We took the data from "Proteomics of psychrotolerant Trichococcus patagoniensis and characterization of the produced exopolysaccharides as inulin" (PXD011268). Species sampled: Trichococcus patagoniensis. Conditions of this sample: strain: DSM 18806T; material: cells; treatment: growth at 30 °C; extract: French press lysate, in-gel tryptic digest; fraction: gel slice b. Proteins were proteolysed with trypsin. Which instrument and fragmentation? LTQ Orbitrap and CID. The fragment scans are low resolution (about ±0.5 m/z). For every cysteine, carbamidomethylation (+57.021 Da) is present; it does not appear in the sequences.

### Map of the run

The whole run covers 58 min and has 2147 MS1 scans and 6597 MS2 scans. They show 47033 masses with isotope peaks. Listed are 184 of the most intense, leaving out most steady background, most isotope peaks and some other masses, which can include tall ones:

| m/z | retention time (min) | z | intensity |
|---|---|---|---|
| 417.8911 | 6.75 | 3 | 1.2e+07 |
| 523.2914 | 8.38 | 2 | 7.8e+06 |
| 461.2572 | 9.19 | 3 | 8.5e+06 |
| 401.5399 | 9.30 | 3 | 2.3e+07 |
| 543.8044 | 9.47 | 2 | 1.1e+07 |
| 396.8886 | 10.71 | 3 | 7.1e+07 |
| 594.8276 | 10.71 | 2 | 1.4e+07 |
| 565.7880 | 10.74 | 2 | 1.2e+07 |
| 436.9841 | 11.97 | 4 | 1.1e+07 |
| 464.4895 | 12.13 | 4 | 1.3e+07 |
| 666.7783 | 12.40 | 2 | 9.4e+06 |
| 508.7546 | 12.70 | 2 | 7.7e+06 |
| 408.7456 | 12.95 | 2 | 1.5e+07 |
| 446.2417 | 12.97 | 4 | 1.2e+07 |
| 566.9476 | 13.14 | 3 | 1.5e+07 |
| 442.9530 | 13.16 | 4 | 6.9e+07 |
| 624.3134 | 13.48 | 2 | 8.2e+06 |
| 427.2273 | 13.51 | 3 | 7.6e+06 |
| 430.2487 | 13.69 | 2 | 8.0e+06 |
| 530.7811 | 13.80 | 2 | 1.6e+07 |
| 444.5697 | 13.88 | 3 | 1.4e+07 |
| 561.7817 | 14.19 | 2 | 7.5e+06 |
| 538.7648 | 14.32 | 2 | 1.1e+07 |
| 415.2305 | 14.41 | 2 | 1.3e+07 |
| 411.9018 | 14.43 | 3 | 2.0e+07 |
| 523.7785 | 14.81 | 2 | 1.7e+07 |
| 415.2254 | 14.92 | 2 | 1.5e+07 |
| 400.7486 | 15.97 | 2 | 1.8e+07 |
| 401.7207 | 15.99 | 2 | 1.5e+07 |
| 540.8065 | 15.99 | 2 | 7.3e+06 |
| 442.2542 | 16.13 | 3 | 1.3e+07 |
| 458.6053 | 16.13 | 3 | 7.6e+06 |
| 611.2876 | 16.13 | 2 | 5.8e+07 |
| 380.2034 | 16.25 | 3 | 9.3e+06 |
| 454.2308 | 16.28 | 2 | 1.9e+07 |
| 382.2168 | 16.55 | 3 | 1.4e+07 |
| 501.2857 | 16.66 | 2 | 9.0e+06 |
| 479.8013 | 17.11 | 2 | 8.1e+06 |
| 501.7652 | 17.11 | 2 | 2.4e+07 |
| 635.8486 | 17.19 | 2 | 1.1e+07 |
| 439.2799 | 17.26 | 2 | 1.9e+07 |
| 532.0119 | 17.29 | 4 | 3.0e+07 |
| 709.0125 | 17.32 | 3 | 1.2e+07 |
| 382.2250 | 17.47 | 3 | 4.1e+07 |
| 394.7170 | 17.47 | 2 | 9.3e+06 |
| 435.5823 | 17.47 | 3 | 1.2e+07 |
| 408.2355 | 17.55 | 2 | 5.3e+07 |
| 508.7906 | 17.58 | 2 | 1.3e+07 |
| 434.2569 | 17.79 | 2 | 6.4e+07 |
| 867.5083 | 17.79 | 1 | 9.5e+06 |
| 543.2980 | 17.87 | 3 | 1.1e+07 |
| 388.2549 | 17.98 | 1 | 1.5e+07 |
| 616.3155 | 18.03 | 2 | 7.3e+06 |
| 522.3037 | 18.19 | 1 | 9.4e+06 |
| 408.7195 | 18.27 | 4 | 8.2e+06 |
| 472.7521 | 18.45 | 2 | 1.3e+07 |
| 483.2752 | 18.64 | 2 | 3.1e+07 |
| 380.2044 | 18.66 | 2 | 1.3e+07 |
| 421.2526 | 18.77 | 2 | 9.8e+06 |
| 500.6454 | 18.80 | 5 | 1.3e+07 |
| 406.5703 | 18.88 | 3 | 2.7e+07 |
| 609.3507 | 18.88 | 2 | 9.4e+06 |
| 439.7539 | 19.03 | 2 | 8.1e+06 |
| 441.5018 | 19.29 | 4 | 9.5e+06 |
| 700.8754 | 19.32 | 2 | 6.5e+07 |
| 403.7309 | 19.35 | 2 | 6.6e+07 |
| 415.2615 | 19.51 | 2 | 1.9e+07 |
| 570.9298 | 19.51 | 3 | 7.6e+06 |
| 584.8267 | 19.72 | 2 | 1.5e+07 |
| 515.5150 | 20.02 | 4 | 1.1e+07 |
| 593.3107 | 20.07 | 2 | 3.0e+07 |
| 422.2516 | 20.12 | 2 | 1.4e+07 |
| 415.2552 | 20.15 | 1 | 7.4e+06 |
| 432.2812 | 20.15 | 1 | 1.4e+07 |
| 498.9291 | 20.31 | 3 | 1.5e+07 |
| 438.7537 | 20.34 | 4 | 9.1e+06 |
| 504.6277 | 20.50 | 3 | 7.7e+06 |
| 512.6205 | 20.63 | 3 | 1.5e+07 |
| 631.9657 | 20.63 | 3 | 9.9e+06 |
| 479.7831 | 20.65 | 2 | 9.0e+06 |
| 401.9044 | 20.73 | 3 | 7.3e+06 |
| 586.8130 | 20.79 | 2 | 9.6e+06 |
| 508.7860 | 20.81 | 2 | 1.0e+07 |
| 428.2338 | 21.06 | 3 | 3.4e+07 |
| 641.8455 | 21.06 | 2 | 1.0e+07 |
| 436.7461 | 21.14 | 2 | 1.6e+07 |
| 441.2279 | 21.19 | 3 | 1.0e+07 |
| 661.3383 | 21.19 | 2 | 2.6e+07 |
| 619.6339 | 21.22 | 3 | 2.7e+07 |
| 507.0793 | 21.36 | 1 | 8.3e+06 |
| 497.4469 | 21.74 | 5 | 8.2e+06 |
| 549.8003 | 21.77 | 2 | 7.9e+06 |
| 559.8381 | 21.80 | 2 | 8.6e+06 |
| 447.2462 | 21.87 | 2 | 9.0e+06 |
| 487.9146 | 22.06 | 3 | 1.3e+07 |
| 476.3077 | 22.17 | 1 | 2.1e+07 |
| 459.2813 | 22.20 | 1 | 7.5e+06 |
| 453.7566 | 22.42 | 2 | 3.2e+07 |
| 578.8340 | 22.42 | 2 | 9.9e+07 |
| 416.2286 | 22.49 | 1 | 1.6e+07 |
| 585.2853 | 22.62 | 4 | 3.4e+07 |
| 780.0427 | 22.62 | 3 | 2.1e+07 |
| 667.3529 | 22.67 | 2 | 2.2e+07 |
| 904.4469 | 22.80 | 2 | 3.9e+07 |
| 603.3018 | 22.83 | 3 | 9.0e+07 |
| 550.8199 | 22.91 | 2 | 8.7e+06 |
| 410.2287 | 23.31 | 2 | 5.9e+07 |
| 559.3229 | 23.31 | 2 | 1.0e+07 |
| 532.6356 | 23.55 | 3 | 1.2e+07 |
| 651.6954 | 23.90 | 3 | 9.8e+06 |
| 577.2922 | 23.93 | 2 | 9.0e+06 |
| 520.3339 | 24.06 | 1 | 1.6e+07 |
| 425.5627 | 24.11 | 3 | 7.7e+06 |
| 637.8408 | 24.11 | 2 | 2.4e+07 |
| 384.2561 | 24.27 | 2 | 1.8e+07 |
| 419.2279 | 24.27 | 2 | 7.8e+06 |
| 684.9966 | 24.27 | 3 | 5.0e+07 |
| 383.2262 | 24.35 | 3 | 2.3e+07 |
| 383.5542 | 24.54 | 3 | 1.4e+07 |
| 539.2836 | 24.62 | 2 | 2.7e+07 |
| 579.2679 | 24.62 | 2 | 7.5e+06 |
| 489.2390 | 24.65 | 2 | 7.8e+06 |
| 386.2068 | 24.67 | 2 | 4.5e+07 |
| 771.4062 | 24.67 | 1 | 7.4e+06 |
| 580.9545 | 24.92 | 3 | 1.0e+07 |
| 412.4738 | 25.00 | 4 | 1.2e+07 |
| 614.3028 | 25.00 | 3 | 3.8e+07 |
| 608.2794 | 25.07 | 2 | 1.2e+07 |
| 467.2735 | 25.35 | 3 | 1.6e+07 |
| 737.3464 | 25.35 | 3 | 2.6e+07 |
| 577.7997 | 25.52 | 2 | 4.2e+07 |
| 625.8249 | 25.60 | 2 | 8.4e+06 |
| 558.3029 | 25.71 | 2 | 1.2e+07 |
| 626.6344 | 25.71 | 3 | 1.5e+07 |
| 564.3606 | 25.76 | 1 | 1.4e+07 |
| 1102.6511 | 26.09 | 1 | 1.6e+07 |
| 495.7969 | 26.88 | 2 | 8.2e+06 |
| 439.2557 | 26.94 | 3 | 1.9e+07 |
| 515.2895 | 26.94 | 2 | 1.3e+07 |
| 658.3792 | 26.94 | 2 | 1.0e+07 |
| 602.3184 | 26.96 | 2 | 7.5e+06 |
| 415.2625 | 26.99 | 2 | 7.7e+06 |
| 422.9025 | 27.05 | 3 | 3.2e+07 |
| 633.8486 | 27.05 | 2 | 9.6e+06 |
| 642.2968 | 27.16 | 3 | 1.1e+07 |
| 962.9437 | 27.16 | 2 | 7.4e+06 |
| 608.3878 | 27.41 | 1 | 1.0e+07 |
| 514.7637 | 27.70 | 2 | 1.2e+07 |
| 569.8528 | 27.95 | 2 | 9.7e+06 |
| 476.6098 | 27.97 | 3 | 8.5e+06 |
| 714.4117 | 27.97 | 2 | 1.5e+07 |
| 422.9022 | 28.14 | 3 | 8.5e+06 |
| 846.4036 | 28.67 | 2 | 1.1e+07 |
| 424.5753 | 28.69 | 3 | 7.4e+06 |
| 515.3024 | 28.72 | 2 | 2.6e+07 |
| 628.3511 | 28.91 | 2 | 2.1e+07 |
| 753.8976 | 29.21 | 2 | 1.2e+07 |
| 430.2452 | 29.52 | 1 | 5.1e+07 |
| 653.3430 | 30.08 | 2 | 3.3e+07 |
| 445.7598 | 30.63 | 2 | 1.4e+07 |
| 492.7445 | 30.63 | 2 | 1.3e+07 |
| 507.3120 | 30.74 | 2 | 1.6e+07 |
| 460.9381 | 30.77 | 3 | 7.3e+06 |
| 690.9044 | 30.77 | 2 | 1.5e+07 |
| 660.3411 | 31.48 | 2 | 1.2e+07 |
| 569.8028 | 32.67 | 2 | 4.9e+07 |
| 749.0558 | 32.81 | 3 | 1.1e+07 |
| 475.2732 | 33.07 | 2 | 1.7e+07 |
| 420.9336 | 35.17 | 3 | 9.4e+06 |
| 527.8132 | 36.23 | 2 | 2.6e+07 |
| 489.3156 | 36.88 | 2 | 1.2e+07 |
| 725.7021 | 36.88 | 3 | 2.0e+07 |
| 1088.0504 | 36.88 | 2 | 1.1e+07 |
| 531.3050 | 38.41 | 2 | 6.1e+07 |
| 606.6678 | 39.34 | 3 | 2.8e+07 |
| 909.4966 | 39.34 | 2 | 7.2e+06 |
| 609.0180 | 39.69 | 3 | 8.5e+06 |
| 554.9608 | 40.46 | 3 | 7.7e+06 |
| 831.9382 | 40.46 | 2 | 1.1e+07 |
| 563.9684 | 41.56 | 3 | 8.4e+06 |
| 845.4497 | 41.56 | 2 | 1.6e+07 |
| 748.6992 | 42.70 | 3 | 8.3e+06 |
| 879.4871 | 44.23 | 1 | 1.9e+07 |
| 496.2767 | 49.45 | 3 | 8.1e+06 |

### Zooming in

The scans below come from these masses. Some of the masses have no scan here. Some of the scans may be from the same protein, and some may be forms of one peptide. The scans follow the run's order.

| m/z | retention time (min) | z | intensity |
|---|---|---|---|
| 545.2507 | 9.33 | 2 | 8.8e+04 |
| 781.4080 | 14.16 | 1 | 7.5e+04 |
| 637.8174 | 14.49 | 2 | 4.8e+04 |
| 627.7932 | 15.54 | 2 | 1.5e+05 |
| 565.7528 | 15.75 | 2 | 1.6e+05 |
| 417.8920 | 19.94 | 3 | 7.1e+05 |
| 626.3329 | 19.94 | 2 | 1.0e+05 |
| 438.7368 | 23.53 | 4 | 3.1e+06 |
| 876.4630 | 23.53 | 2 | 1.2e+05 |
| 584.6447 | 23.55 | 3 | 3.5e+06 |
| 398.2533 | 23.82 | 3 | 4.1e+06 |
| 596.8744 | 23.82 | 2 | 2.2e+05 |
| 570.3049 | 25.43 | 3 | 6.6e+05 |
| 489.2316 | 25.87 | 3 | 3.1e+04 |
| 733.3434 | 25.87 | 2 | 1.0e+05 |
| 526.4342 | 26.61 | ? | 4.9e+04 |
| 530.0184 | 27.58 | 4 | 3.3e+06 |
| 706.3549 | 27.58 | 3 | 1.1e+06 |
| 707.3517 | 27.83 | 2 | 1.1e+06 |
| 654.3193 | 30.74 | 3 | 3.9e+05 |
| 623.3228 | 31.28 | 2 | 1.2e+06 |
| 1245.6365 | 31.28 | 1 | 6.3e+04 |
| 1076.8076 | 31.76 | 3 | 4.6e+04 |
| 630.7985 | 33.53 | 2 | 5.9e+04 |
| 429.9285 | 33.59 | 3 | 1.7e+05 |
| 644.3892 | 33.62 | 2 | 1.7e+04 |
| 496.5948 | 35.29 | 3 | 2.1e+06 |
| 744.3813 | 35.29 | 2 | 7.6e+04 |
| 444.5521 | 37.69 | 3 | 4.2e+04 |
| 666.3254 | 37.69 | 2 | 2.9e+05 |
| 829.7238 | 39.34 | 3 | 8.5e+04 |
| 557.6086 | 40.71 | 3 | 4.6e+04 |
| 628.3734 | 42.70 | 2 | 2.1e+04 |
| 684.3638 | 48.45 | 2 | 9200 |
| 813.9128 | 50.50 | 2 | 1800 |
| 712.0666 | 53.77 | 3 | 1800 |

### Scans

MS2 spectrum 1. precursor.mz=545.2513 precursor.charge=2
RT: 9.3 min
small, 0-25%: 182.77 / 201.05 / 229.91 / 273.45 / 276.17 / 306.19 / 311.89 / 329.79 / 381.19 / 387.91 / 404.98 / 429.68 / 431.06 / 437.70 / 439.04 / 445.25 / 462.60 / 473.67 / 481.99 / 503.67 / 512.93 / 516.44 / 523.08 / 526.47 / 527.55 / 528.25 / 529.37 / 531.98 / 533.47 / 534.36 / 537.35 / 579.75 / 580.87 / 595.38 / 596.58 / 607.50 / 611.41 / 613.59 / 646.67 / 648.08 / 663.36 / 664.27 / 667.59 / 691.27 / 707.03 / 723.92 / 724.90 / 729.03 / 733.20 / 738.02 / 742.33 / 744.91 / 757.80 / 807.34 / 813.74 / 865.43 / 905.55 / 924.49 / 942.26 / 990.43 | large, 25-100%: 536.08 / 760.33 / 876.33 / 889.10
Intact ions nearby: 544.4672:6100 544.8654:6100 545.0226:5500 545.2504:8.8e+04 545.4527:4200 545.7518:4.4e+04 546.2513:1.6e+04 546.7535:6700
Proposed peptide: VTEPEEEKE, probability 0.99
What each peak is: 201.05 (b2); 276.17 (y2); 311.89 (b3-H2O); 329.79 (b3); 404.98 (y3); 445.25 (y7++); 536.08 (precursor-H2O++); 760.33 (y6); 889.10 (y7); 942.26 (b8); 990.43 (y8)

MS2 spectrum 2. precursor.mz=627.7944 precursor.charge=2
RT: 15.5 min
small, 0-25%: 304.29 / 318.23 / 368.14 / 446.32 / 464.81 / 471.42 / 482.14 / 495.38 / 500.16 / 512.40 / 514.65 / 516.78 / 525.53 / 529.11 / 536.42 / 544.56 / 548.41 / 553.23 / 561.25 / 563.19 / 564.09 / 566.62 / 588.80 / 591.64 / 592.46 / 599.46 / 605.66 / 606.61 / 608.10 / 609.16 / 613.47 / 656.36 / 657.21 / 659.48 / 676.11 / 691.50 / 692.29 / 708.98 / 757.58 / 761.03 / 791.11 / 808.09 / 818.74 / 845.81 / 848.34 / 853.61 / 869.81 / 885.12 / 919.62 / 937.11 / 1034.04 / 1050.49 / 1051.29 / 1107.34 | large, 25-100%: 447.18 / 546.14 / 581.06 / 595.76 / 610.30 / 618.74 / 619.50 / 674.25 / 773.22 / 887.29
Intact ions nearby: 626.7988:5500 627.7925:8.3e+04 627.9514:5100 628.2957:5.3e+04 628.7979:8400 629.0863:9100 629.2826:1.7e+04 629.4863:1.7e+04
Proposed peptide: M[Oxidation]GYNVQVENGK, probability 0.99
What each peak is: 318.23 (y3); 368.14 (b3); 447.18 (y4); 482.14 (b4); 529.11 (y5-NH3); 546.14 (y5); 563.19 (b5-H2O); 581.06 (b5); 618.74 (precursor-H2O++); 674.25 (y6); 708.98 (b6); 773.22 (y7); 791.11 (b7-NH3); 808.09 (b7); 887.29 (y8); 937.11 (b8); 1050.49 (y9); 1107.34 (y10)

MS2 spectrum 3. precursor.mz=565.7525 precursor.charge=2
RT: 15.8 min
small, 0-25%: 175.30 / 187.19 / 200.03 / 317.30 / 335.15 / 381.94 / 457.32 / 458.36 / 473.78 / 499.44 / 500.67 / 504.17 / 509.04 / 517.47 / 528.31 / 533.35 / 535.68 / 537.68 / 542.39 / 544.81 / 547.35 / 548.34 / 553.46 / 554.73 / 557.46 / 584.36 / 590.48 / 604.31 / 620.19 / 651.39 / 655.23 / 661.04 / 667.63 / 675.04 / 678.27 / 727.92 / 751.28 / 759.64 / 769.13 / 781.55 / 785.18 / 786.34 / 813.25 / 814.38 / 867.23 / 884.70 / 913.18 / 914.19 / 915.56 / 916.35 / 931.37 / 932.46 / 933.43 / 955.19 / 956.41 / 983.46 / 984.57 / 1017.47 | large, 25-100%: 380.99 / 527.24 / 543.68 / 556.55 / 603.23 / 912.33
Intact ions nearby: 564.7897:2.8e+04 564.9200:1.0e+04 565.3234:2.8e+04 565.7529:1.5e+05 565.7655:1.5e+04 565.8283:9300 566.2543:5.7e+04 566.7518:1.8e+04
Proposed peptide: ITM[Oxidation]NAMYDR, probability 0.99
What each peak is: 187.19 (a2); 547.35 (b5); 548.34 (b5 13C); 556.55 (precursor-H2O++); 584.36 (y4); 655.23 (y5); 678.27 (b6); 751.28 (y6-H2O); 769.13 (y6); 916.35 (y7); 956.41 (b8); 1017.47 (y8)

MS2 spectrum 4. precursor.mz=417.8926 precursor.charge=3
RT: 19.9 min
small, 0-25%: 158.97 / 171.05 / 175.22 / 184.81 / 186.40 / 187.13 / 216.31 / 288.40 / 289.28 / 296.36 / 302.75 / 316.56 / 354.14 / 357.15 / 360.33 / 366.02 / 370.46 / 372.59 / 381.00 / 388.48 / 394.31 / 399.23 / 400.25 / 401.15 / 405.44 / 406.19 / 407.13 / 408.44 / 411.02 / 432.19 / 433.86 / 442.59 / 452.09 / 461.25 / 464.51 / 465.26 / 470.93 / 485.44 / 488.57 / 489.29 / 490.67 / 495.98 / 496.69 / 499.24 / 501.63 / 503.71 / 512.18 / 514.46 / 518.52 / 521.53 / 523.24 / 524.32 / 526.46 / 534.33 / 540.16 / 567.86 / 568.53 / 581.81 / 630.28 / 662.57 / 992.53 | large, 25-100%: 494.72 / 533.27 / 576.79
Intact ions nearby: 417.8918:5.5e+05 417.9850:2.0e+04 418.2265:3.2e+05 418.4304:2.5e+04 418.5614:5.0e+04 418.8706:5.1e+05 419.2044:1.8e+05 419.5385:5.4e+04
Proposed peptide: VSYDGKNDILK, probability 0.99
What each peak is: 187.13 (b2); 394.31 (y7++); 452.09 (y8++); 465.26 (b4); 488.57 (y4 or b9-NH3++); 533.27 (y9++); 567.86 (y10-H2O++); 576.79 (y10++)

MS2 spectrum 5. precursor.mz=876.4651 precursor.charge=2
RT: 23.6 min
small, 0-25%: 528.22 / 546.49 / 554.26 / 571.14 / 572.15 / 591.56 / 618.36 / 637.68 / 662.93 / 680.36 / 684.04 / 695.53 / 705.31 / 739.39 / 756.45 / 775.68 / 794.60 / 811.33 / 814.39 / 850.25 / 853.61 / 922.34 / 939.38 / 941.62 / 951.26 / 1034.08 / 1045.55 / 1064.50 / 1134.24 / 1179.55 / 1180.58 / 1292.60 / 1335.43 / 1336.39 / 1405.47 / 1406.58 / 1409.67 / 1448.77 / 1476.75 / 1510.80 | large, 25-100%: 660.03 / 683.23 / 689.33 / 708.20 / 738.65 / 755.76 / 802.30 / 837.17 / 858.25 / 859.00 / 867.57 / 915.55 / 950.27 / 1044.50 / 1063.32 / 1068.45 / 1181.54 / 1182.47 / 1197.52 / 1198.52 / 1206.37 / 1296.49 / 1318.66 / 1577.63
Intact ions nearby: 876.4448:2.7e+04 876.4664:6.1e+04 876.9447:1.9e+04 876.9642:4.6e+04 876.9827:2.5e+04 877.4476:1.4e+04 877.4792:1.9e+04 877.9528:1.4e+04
Proposed peptide: FQSAHHELIASAIATR, probability 0.99
What each peak is: 554.26 (b5-NH3); 571.14 (b5); 572.15 (b5 13C); 591.56 (y11++); 618.36 (y6); 660.03 (y12++); 680.36 (a6); 689.33 (y7); 695.53 (y13++); 708.20 (b6); 738.65 (y14++ or b14++); 802.30 (y8); 837.17 (b7); 867.57 (precursor-H2O++); 915.55 (y9); 950.27 (b8); 951.26 (b8 13C); 1044.50 (y10); 1045.55 (y10 13C); 1063.32 (b9); 1064.50 (b9 13C); 1181.54 (y11); 1182.47 (y11 13C); 1292.60 (b12); 1318.66 (y12); 1405.47 (b13); 1406.58 (b13 13C); 1476.75 (y14 or b14); 1577.63 (b15)

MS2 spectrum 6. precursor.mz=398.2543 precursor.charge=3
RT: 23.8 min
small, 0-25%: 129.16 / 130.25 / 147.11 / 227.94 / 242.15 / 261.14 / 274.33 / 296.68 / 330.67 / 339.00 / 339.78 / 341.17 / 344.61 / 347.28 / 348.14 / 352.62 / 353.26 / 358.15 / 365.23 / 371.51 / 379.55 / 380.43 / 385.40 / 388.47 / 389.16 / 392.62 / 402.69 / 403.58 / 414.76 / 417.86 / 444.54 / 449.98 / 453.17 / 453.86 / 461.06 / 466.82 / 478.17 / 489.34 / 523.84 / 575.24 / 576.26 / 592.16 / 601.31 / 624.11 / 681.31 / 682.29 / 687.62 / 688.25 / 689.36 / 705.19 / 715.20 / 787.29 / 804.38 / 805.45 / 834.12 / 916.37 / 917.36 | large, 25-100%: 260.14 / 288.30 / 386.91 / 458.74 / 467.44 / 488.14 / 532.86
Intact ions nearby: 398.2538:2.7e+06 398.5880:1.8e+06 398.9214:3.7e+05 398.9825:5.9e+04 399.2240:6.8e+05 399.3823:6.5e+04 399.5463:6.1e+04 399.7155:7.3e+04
Proposed peptide: KVHINIVEIK, probability 0.99
What each peak is: 129.16 (y1-H2O); 147.11 (y1); 242.15 (y2-H2O); 260.14 (y2); 296.68 (b5++); 344.61 (b6-NH3++ or b6-H2O++); 348.14 (b3-NH3); 353.26 (b6++); 358.15 (y6++); 365.23 (b3); 389.16 (y3); 402.69 (b7++); 414.76 (y7++); 458.74 (b8-H2O++ or b8-NH3++); 467.44 (b8++); 478.17 (b4); 488.14 (y4); 532.86 (y9++); 592.16 (b5); 601.31 (y5); 715.20 (y6); 804.38 (b7)

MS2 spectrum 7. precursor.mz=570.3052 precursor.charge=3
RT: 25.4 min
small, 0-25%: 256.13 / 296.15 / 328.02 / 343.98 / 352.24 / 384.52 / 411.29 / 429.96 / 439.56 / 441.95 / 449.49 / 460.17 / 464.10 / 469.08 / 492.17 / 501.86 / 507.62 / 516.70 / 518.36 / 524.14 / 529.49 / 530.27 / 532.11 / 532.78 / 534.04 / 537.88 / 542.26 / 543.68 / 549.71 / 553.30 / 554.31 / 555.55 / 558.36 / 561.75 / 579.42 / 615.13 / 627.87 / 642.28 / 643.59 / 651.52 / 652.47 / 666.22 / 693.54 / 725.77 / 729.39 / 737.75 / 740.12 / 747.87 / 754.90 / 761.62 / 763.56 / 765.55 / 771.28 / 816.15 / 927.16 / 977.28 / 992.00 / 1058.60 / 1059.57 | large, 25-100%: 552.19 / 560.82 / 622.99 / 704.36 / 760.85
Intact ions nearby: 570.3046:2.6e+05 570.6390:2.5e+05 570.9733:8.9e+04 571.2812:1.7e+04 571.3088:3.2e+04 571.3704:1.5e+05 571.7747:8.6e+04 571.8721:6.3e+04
Proposed peptide: STLYSVPDCQAIVKK, probability 0.99
What each peak is: 343.98 (y6++); 507.62 (y13+++); 552.19 (b5); 553.30 (b5 13C); 558.36 (y5); 579.42 (y10++); 622.99 (y11++); 651.52 (b6); 652.47 (b6 13C); 704.36 (y12++); 760.85 (y13++); 1058.60 (y9); 1059.57 (y9 13C)

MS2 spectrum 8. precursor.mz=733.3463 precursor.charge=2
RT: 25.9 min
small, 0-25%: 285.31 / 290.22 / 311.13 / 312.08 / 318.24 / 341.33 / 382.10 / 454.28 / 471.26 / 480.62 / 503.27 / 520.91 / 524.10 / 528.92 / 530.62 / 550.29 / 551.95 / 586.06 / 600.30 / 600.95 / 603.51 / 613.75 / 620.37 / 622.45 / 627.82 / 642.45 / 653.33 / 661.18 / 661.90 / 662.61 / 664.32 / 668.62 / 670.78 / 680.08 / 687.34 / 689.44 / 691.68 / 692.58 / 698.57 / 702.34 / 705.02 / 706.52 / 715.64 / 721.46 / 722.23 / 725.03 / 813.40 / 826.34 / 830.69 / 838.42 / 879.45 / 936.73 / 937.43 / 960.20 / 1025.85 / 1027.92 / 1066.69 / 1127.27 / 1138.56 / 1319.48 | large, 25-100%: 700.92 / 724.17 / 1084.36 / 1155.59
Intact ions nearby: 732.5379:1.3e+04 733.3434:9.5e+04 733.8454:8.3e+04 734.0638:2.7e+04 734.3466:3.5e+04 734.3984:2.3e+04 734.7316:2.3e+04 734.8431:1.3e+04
Proposed peptide: M[Oxidation]YAFVNATNYQK, probability 0.99
What each peak is: 311.13 (b2); 382.10 (b3); 600.30 (a5); 653.33 (y5); 813.40 (b7); 838.42 (y7); 937.43 (y8); 1084.36 (y9); 1138.56 (y10-NH3); 1155.59 (y10); 1319.48 (b11)

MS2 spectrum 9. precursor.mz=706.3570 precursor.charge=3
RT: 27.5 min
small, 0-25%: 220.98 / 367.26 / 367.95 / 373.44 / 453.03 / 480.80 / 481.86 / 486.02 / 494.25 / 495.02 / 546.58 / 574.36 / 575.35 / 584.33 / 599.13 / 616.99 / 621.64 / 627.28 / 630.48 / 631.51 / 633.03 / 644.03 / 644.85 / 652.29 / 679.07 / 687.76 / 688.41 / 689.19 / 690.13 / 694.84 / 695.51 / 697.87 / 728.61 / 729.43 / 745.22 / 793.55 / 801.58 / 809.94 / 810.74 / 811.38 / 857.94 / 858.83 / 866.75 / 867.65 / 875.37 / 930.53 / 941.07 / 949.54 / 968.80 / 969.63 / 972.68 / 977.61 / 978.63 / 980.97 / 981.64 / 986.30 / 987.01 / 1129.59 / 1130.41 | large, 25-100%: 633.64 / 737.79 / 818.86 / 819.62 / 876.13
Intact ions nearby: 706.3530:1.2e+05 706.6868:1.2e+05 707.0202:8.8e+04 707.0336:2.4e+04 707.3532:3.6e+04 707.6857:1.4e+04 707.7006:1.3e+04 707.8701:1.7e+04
Proposed peptide: YGFIYVDRDNEGNGTLKR, probability 0.99
What each peak is: 220.98 (b2); 367.95 (b3); 574.36 (y5); 630.48 (y11++); 652.29 (y17+++); 687.76 (y12++); 688.41 (y6); 737.79 (y13++); 810.74 (y14-NH3++); 818.86 (y14++); 866.75 (y15-H2O++ or y15-NH3++); 875.37 (y15++); 977.61 (y17++); 1129.59 (b9); 1130.41 (b9 13C)

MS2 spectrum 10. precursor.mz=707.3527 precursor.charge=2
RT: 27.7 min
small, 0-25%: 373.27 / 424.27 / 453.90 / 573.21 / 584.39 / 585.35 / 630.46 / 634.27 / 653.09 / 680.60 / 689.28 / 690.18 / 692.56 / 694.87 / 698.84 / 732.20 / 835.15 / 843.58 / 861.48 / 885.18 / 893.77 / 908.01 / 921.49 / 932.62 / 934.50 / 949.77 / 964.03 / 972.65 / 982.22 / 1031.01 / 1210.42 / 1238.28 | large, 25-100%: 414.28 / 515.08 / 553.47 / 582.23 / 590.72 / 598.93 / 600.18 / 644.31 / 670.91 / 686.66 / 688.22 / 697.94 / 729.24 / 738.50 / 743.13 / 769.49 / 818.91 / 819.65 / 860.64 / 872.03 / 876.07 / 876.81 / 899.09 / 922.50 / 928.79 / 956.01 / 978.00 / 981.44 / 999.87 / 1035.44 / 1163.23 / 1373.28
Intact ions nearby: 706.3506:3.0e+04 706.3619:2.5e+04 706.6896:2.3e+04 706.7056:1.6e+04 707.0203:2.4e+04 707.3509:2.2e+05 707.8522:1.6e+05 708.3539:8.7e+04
Proposed peptide: SYQYEVETPLGK, probability 0.99
What each peak is: 414.28 (y4); 515.08 (y5); 582.23 (y10++); 644.31 (y6); 653.09 (b5-H2O); 670.91 (b5); 697.94 (precursor-H2O++); 743.13 (y7); 872.03 (y8); 899.09 (b7); 1035.44 (y9); 1163.23 (y10); 1210.42 (b10)

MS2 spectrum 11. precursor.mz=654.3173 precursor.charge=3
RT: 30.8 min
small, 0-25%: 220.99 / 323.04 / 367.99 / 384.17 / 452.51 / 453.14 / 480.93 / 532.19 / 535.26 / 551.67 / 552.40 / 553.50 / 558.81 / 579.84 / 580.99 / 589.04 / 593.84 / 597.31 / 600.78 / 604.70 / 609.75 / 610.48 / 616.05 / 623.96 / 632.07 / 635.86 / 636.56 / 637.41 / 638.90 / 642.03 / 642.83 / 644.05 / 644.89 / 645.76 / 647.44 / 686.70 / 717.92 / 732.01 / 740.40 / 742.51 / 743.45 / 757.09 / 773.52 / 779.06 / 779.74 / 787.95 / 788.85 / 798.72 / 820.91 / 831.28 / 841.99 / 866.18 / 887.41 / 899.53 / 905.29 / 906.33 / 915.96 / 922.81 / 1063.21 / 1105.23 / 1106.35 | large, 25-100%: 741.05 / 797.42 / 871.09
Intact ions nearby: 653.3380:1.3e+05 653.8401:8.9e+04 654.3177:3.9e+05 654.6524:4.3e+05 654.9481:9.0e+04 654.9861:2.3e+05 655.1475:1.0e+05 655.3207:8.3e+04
Against scan 9, the neutral mass is about 156.12 Da lighter. The peaks in common include scan 9's b3. Shifted by that mass, divided by the ion's charge: scan 9's y11++ to 552.40 (y10++ here), y12++ to 609.75 (y11++ here), y14++ to 741.05 (y13++ here), y15++ to 797.42 (y14++ here), y17++ to 899.53 (y16++ here).
Proposed peptide: YGFIYVDRDNEGNGTLK, probability 0.99
What each peak is: 367.99 (b3); 480.93 (b4); 552.40 (y10++); 589.04 (y6); 609.75 (y11++); 644.05 (b5); 686.70 (b11++); 741.05 (y13++); 797.42 (y14++); 871.09 (y15++); 899.53 (y16++)

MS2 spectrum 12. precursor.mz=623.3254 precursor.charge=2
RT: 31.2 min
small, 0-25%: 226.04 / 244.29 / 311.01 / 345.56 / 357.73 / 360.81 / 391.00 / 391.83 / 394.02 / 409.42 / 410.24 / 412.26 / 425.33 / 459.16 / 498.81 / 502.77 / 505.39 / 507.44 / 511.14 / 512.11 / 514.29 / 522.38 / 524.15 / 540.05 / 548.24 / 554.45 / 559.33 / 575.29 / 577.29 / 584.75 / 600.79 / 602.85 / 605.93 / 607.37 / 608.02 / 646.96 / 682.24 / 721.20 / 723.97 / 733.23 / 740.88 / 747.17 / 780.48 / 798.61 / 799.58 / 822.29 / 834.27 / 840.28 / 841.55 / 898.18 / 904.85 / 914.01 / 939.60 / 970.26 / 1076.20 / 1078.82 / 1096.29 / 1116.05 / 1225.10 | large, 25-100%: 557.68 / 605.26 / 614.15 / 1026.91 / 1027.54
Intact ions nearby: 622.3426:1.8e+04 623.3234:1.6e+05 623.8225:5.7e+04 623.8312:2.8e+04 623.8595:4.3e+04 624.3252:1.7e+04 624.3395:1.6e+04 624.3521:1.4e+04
Proposed peptide: QVIASNGEDLSI, probability 0.90
What each peak is: 412.26 (b4); 614.15 (precursor-H2O++); 747.17 (y7); 834.27 (y8); 1027.54 (b10)

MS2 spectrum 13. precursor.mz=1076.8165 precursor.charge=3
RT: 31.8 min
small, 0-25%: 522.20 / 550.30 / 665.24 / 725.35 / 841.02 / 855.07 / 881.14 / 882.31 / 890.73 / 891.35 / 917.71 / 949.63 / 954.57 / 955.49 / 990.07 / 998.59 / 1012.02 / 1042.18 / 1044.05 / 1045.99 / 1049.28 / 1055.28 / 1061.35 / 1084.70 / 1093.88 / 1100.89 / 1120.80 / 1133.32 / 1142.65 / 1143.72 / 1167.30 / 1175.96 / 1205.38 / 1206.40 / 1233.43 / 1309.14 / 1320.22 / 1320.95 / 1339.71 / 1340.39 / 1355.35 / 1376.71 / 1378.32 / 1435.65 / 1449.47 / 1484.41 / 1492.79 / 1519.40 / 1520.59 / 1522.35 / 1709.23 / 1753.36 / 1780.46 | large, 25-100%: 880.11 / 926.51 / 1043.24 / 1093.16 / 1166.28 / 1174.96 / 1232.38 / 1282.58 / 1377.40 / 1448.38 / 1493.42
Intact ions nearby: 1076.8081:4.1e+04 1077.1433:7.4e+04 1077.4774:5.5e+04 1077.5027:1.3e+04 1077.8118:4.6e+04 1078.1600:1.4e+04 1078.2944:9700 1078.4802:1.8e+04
Proposed peptide: IAHEVDPENQVGCM[Oxidation]LAAGNYYPYTCDPK, probability 0.99
What each peak is: 665.24 (b6); 725.35 (b13++); 855.07 (b15++); 880.11 (y7); 881.14 (y7 13C); 890.73 (b16++ or y15++); 917.71 (b17-NH3++ or b17-H2O++); 926.51 (b17++); 954.57 (b18++); 998.59 (y17++); 1012.02 (b19++); 1043.24 (y8); 1044.05 (y8 13C); 1093.16 (b20++); 1133.32 (b10); 1166.28 (b21-H2O++ or b21-NH3++); 1174.96 (b21++); 1206.40 (y9); 1232.38 (b11); 1233.43 (b11 13C); 1282.58 (y22++); 1320.22 (y10); 1340.39 (y23++); 1355.35 (b24++); 1377.40 (y11); 1378.32 (y11 13C); 1435.65 (b25++); 1448.38 (y12); 1493.42 (b26++); 1519.40 (y13); 1520.59 (y13 13C); 1522.35 (y26++); 1780.46 (b16)

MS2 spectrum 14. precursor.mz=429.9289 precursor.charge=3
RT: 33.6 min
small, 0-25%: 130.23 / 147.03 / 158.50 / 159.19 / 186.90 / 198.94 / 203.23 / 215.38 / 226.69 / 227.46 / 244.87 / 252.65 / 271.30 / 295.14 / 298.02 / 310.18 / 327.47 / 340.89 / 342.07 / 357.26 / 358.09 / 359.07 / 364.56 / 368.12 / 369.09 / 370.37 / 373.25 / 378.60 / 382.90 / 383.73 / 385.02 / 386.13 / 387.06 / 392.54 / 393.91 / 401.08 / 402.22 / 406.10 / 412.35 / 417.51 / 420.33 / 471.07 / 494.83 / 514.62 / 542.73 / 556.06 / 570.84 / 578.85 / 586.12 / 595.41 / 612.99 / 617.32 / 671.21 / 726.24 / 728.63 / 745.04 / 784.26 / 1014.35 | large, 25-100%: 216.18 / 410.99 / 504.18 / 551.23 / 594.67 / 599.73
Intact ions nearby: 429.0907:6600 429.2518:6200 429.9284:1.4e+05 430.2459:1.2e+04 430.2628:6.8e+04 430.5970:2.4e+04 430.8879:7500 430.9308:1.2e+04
Proposed peptide: VSIDKQLPFIK, probability 0.99
What each peak is: 147.03 (y1); 186.90 (b2); 373.25 (y6++); 383.73 (b7-H2O++); 392.54 (b7++); 494.83 (y8++); 504.18 (y4); 542.73 (y9-NH3++ or y9-H2O++); 551.23 (y9++); 594.67 (y10++); 617.32 (y5); 671.21 (b6); 784.26 (b7)

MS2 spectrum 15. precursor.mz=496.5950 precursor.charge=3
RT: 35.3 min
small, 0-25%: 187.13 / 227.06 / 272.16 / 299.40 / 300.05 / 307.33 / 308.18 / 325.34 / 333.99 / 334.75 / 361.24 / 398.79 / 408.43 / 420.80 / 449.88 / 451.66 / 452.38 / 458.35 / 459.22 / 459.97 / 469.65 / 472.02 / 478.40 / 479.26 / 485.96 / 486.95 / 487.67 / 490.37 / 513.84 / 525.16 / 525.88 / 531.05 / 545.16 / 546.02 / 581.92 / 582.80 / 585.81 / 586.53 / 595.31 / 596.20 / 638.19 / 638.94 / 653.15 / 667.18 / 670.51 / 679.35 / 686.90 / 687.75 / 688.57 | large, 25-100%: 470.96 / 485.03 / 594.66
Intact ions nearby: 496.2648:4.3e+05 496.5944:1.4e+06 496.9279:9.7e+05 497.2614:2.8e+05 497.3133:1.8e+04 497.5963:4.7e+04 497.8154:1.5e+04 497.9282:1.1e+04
Proposed peptide: LWVDTDHVEVFK, probability 0.85
What each peak is: 272.16 (a2); 300.05 (b2); 487.67 (y8++); 545.16 (y9++); 594.66 (y10++); 687.75 (y11++)

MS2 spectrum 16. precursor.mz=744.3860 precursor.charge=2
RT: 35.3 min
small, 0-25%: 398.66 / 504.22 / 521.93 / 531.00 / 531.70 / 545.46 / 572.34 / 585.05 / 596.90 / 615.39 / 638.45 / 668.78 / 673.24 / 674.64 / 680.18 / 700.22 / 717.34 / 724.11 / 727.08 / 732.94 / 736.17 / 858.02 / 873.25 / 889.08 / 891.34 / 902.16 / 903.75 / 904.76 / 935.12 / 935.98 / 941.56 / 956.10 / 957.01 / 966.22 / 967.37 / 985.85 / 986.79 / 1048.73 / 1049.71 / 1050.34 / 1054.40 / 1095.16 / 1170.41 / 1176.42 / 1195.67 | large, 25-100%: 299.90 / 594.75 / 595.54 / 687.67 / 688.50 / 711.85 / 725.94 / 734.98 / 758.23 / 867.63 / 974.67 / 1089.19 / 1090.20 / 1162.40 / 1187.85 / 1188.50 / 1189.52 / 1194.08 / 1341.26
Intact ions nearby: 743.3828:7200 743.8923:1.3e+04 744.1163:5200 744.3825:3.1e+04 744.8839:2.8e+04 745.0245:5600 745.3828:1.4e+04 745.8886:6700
The same neutral mass as scan 15, at another charge and at about the same time. The peaks in common include that scan's b2, y10++ and y11++.
Proposed peptide: LWVDTDHVEVFK, probability 0.99
What each peak is: 299.90 (b2); 521.93 (y4); 594.75 (y10++); 687.67 (y11++); 734.98 (precursor-H2O++); 758.23 (y6); 873.25 (y7); 966.22 (b8); 967.37 (b8 13C); 1089.19 (y9); 1090.20 (y9 13C); 1095.16 (b9); 1170.41 (y10-H2O); 1176.42 (b10-H2O); 1188.50 (y10); 1189.52 (y10 13C); 1341.26 (b11)

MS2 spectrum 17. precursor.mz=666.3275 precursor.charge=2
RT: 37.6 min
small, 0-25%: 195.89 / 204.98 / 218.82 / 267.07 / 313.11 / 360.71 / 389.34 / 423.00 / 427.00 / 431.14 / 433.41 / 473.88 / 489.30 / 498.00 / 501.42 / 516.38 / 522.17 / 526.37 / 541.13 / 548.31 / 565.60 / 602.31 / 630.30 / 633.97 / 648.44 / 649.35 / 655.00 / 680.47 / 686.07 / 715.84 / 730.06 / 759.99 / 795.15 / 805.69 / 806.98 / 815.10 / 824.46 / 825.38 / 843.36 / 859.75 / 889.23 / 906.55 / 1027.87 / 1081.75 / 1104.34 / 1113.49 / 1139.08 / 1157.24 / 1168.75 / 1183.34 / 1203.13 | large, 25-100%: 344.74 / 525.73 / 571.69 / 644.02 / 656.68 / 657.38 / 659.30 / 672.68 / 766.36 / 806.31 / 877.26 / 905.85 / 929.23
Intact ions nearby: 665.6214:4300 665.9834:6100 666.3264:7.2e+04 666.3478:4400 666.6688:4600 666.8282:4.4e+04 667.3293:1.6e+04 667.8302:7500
Proposed peptide: YSGFAFGLGQER, probability 0.99
What each peak is: 427.00 (a4); 489.30 (y4); 498.00 (a5); 526.37 (b5); 541.13 (y10++); 602.31 (y5); 657.38 (precursor-H2O++); 659.30 (y6); 730.06 (b7); 806.31 (y7); 843.36 (b8); 877.26 (y8); 1157.24 (b11)

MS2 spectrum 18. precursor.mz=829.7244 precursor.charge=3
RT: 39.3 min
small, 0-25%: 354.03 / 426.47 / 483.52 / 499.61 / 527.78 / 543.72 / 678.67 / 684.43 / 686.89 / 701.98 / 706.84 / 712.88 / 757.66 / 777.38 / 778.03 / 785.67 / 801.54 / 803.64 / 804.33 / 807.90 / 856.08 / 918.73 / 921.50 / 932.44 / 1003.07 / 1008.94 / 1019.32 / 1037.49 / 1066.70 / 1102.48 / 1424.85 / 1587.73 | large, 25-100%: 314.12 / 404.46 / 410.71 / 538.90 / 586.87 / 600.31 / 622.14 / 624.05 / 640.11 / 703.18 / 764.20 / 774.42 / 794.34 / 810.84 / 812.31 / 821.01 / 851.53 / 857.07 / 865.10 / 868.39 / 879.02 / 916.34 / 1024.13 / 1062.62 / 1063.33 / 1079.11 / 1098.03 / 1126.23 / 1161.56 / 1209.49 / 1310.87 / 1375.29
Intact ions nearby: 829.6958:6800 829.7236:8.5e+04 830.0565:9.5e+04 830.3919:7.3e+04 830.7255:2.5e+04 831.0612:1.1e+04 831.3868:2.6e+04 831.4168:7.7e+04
Proposed peptide: ALGDNMGVAAYPTIDFGSGEVQM[Oxidation]K, probability 0.90
What each peak is: 426.47 (y8++); 712.88 (y13++); 777.38 (y7-NH3); 794.34 (y7); 851.53 (y8); 1008.94 (y19++); 1063.33 (b11); 1424.85 (y13); 1587.73 (y14)

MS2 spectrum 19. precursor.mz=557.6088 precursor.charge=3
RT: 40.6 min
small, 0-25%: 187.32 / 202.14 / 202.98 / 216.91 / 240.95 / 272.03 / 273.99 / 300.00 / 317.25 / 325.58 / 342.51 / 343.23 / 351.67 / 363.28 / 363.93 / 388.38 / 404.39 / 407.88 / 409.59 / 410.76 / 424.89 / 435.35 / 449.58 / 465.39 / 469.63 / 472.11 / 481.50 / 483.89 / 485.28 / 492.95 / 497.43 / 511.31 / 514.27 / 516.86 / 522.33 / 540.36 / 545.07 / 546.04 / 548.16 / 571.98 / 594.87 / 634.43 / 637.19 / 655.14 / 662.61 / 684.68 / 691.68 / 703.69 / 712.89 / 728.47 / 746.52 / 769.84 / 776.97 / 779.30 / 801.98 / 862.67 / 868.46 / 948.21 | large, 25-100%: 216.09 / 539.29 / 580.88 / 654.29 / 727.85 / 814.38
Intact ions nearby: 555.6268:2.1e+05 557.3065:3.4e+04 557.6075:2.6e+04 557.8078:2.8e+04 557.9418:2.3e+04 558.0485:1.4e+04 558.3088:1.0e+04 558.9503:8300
Proposed peptide: TDFFQYWGTRPPR, probability 0.99
What each peak is: 272.03 (y2); 342.51 (y6++); 435.35 (y7++); 511.31 (b4); 514.27 (b8-H2O++); 516.86 (y8++); 571.98 (y9-H2O++); 580.88 (y9++); 654.29 (y10++); 727.85 (y11++)

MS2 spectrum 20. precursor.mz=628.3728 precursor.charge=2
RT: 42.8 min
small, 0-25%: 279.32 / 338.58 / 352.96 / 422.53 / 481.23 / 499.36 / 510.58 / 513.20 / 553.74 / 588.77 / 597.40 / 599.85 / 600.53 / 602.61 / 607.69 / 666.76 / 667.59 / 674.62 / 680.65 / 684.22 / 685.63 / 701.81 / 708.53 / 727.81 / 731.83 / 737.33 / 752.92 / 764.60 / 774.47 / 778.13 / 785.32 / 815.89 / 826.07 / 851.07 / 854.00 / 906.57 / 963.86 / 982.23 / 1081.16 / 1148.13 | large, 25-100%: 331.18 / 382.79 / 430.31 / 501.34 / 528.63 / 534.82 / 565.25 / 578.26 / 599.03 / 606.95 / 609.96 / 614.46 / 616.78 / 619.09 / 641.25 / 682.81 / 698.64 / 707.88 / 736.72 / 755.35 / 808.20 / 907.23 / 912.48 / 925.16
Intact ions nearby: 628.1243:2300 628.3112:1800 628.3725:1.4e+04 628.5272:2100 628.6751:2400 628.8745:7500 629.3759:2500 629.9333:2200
Proposed peptide: ETIGQLIAVGVR, probability 0.99
What each peak is: 331.18 (y3); 430.31 (y4); 501.34 (y5); 614.46 (y6); 619.09 (precursor-H2O++); 737.33 (b7-H2O); 755.35 (b7); 912.48 (y9)

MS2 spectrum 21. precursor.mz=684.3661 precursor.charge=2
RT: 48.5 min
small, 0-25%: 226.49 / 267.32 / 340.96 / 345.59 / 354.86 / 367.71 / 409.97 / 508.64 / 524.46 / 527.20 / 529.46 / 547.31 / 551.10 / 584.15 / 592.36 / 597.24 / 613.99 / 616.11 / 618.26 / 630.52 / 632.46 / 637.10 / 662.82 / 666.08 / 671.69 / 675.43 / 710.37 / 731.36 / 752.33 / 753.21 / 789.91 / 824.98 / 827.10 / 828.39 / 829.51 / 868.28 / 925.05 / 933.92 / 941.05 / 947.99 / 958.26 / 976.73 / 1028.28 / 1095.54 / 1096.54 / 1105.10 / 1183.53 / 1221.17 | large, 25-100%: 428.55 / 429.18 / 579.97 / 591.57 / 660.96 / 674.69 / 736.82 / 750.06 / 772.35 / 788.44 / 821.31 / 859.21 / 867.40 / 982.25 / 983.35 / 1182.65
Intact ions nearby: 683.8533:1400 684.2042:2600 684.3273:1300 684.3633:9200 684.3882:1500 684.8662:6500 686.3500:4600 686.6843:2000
Proposed peptide: DFFVAGLADTLAK, probability 0.99
What each peak is: 409.97 (b3); 547.31 (y5); 579.97 (b5); 618.26 (y6); 637.10 (b6); 675.43 (precursor-H2O++); 731.36 (y7); 750.06 (b7); 788.44 (y8); 821.31 (b8); 859.21 (y9); 958.26 (y10)

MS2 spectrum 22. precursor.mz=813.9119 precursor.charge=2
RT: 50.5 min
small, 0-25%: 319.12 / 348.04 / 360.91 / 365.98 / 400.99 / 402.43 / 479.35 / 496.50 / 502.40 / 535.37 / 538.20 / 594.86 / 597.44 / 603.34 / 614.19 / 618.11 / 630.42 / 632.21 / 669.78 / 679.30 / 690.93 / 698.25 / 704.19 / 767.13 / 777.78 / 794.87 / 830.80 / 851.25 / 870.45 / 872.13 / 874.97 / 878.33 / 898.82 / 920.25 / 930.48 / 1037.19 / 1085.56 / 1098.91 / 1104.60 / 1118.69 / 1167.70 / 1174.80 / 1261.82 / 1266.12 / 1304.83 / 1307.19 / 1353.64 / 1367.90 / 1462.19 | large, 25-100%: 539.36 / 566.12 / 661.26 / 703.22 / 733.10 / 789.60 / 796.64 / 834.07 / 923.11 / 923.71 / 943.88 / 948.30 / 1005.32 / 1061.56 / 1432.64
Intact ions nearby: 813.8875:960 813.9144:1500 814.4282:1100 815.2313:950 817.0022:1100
Proposed peptide: M[Oxidation]AFSLLEDPFVSVR, probability 0.99
What each peak is: 348.04 (b3-H2O); 360.91 (y3); 365.98 (b3); 538.20 (a5); 566.12 (b5); 661.26 (b6-H2O); 679.30 (b6); 923.11 (b8); 930.48 (y8-H2O); 948.30 (y8); 1061.56 (y9); 1167.70 (b10); 1174.80 (y10); 1261.82 (y11); 1353.64 (b12)

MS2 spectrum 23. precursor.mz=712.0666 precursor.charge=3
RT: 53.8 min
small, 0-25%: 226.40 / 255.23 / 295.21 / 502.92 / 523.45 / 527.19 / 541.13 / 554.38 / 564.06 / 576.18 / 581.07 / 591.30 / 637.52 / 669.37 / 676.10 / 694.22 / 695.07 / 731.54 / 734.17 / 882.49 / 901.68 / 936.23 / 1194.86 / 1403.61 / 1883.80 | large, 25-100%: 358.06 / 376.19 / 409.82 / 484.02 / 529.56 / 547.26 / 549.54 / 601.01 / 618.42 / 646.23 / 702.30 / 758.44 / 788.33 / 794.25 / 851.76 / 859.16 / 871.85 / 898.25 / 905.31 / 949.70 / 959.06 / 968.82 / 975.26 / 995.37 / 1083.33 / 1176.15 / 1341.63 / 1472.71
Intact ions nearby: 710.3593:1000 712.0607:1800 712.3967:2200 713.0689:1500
Compared with scan 21, the neutral mass is about 766.46 Da heavier. Shared peaks include that scan's y5, y6, y7, y8 and y9. Moved by the same mass: that scan's b6 to 1403.61 (b13 here).
Proposed peptide: LIIDSPKDFFVAGLADTLAK, probability 0.90
What each peak is: 547.26 (y5); 618.42 (y6); 702.30 (b13++); 731.54 (y7); 788.33 (y8); 794.25 (b15++); 851.76 (b16++); 859.16 (y9); 882.49 (b8); 898.25 (y17++); 959.06 (b18++); 1403.61 (b13)

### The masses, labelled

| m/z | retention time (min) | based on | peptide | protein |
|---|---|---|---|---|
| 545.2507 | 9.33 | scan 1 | VTEPEEEKE | Carbohydrate ABC transporter substrate-binding protein (CUT1 family) (A0A2T5INT0) |
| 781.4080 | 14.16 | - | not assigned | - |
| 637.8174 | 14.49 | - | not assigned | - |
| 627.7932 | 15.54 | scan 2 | M[Oxidation]GYNVQVENGK | Putative N6-adenine-specific DNA methylase (A0A2T5IKE1) |
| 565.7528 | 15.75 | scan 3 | ITM[Oxidation]NAMYDR | 6-phospho-beta-glucosidase (A0A2T5INR2) |
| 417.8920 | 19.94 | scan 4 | VSYDGKNDILK | Putative spermidine/putrescine transport system ATP-binding protein (A0A2T5IIE2) |
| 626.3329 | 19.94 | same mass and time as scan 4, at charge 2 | VSYDGKNDILK | Putative spermidine/putrescine transport system ATP-binding protein (A0A2T5IIE2) |
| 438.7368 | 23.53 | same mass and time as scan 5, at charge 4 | FQSAHHELIASAIATR | 6-phospho-beta-glucosidase (A0A2T5INR2) |
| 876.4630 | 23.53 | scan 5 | FQSAHHELIASAIATR | 6-phospho-beta-glucosidase (A0A2T5INR2) |
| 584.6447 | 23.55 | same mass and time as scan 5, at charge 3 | FQSAHHELIASAIATR | 6-phospho-beta-glucosidase (A0A2T5INR2) |
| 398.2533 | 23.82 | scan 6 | KVHINIVEIK | rpsC |
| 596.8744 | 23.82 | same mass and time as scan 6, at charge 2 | KVHINIVEIK | rpsC |
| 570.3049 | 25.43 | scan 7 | STLYSVPDCQAIVKK | Putative N6-adenine-specific DNA methylase (A0A2T5IKE1) |
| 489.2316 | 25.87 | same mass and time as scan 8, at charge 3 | M[Oxidation]YAFVNATNYQK | CvpA family protein (A0A2T5IMU3) |
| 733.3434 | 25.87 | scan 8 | M[Oxidation]YAFVNATNYQK | CvpA family protein (A0A2T5IMU3) |
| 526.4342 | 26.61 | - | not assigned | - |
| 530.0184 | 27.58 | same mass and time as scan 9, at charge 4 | YGFIYVDRDNEGNGTLKR | 6-phospho-beta-glucosidase (A0A2T5INR2) |
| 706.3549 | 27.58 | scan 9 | YGFIYVDRDNEGNGTLKR | 6-phospho-beta-glucosidase (A0A2T5INR2) |
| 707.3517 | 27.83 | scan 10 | SYQYEVETPLGK | Putative spermidine/putrescine transport system ATP-binding protein (A0A2T5IIE2) |
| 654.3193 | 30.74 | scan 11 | YGFIYVDRDNEGNGTLK | 6-phospho-beta-glucosidase (A0A2T5INR2) |
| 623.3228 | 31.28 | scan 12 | QVIASNGEDLSI | 6-phospho-beta-glucosidase (A0A2T5INR2) |
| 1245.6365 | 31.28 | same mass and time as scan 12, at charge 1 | QVIASNGEDLSI | 6-phospho-beta-glucosidase (A0A2T5INR2) |
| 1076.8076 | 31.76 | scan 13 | IAHEVDPENQVGCM[Oxidation]LAAGNYYPYTCDPK | 6-phospho-beta-glucosidase (A0A2T5INR2) |
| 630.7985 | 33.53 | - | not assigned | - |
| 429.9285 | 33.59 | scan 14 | VSIDKQLPFIK | CvpA family protein (A0A2T5IMU3) |
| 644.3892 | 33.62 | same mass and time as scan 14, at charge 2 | VSIDKQLPFIK | CvpA family protein (A0A2T5IMU3) |
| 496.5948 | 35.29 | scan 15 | LWVDTDHVEVFK | Carbohydrate ABC transporter substrate-binding protein (CUT1 family) (A0A2T5INT0) |
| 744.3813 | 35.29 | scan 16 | LWVDTDHVEVFK | Carbohydrate ABC transporter substrate-binding protein (CUT1 family) (A0A2T5INT0) |
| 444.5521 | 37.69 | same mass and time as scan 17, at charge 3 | YSGFAFGLGQER | pheS |
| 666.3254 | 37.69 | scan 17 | YSGFAFGLGQER | pheS |
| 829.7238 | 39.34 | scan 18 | ALGDNMGVAAYPTIDFGSGEVQM[Oxidation]K | Carbohydrate ABC transporter substrate-binding protein (CUT1 family) (A0A2T5INT0) |
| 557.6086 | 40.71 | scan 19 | TDFFQYWGTRPPR | Putative N6-adenine-specific DNA methylase (A0A2T5IKE1) |
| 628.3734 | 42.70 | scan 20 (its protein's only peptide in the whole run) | ETIGQLIAVGVR | fni (rests on one peptide) |
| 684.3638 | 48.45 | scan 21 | DFFVAGLADTLAK | Putative oxidoreductase (A0A2T5IN10) |
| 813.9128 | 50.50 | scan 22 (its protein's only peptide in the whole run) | M[Oxidation]AFSLLEDPFVSVR | 16S rRNA (cytosine(967)-C(5))-methyltransferase (A0A2T5IRI6) (rests on one peptide) |
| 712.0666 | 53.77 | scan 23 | LIIDSPKDFFVAGLADTLAK | Putative oxidoreductase (A0A2T5IN10) |

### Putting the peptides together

- Scans 1, 15, 16 and 18: 3 peptides of Carbohydrate ABC transporter substrate-binding protein (CUT1 family) (C8U37_104100, A0A2T5INT0). These scans cover residues 52-63, 273-296 and 416-424 of its 424 residues.
- Scans 2, 7 and 19: 3 peptides of Putative N6-adenine-specific DNA methylase (C8U37_10954, A0A2T5IKE1). These scans cover residues 25-35, 101-115 and 365-377 of its 390 residues.
- Scans 3, 5, 9, 11, 12 and 13: 6 peptides of 6-phospho-beta-glucosidase (C8U37_104112, A0A2T5INR2). These scans cover residues 206-249, 355-363, 437-454 and 465-476 of its 476 residues.
- Scans 4 and 10: 2 peptides of Putative spermidine/putrescine transport system ATP-binding protein (C8U37_11316, A0A2T5IIE2). These scans cover residues 11-21 and 305-316 of its 345 residues.
- Scans 8 and 14: 2 peptides of CvpA family protein (C8U37_10541, A0A2T5IMU3). These scans cover residues 415-426 and 495-505 of its 525 residues.
- Scans 21 and 23: 2 peptides of Putative oxidoreductase (C8U37_105106, A0A2T5IN10). These scans cover residues 160-179 of its 370 residues.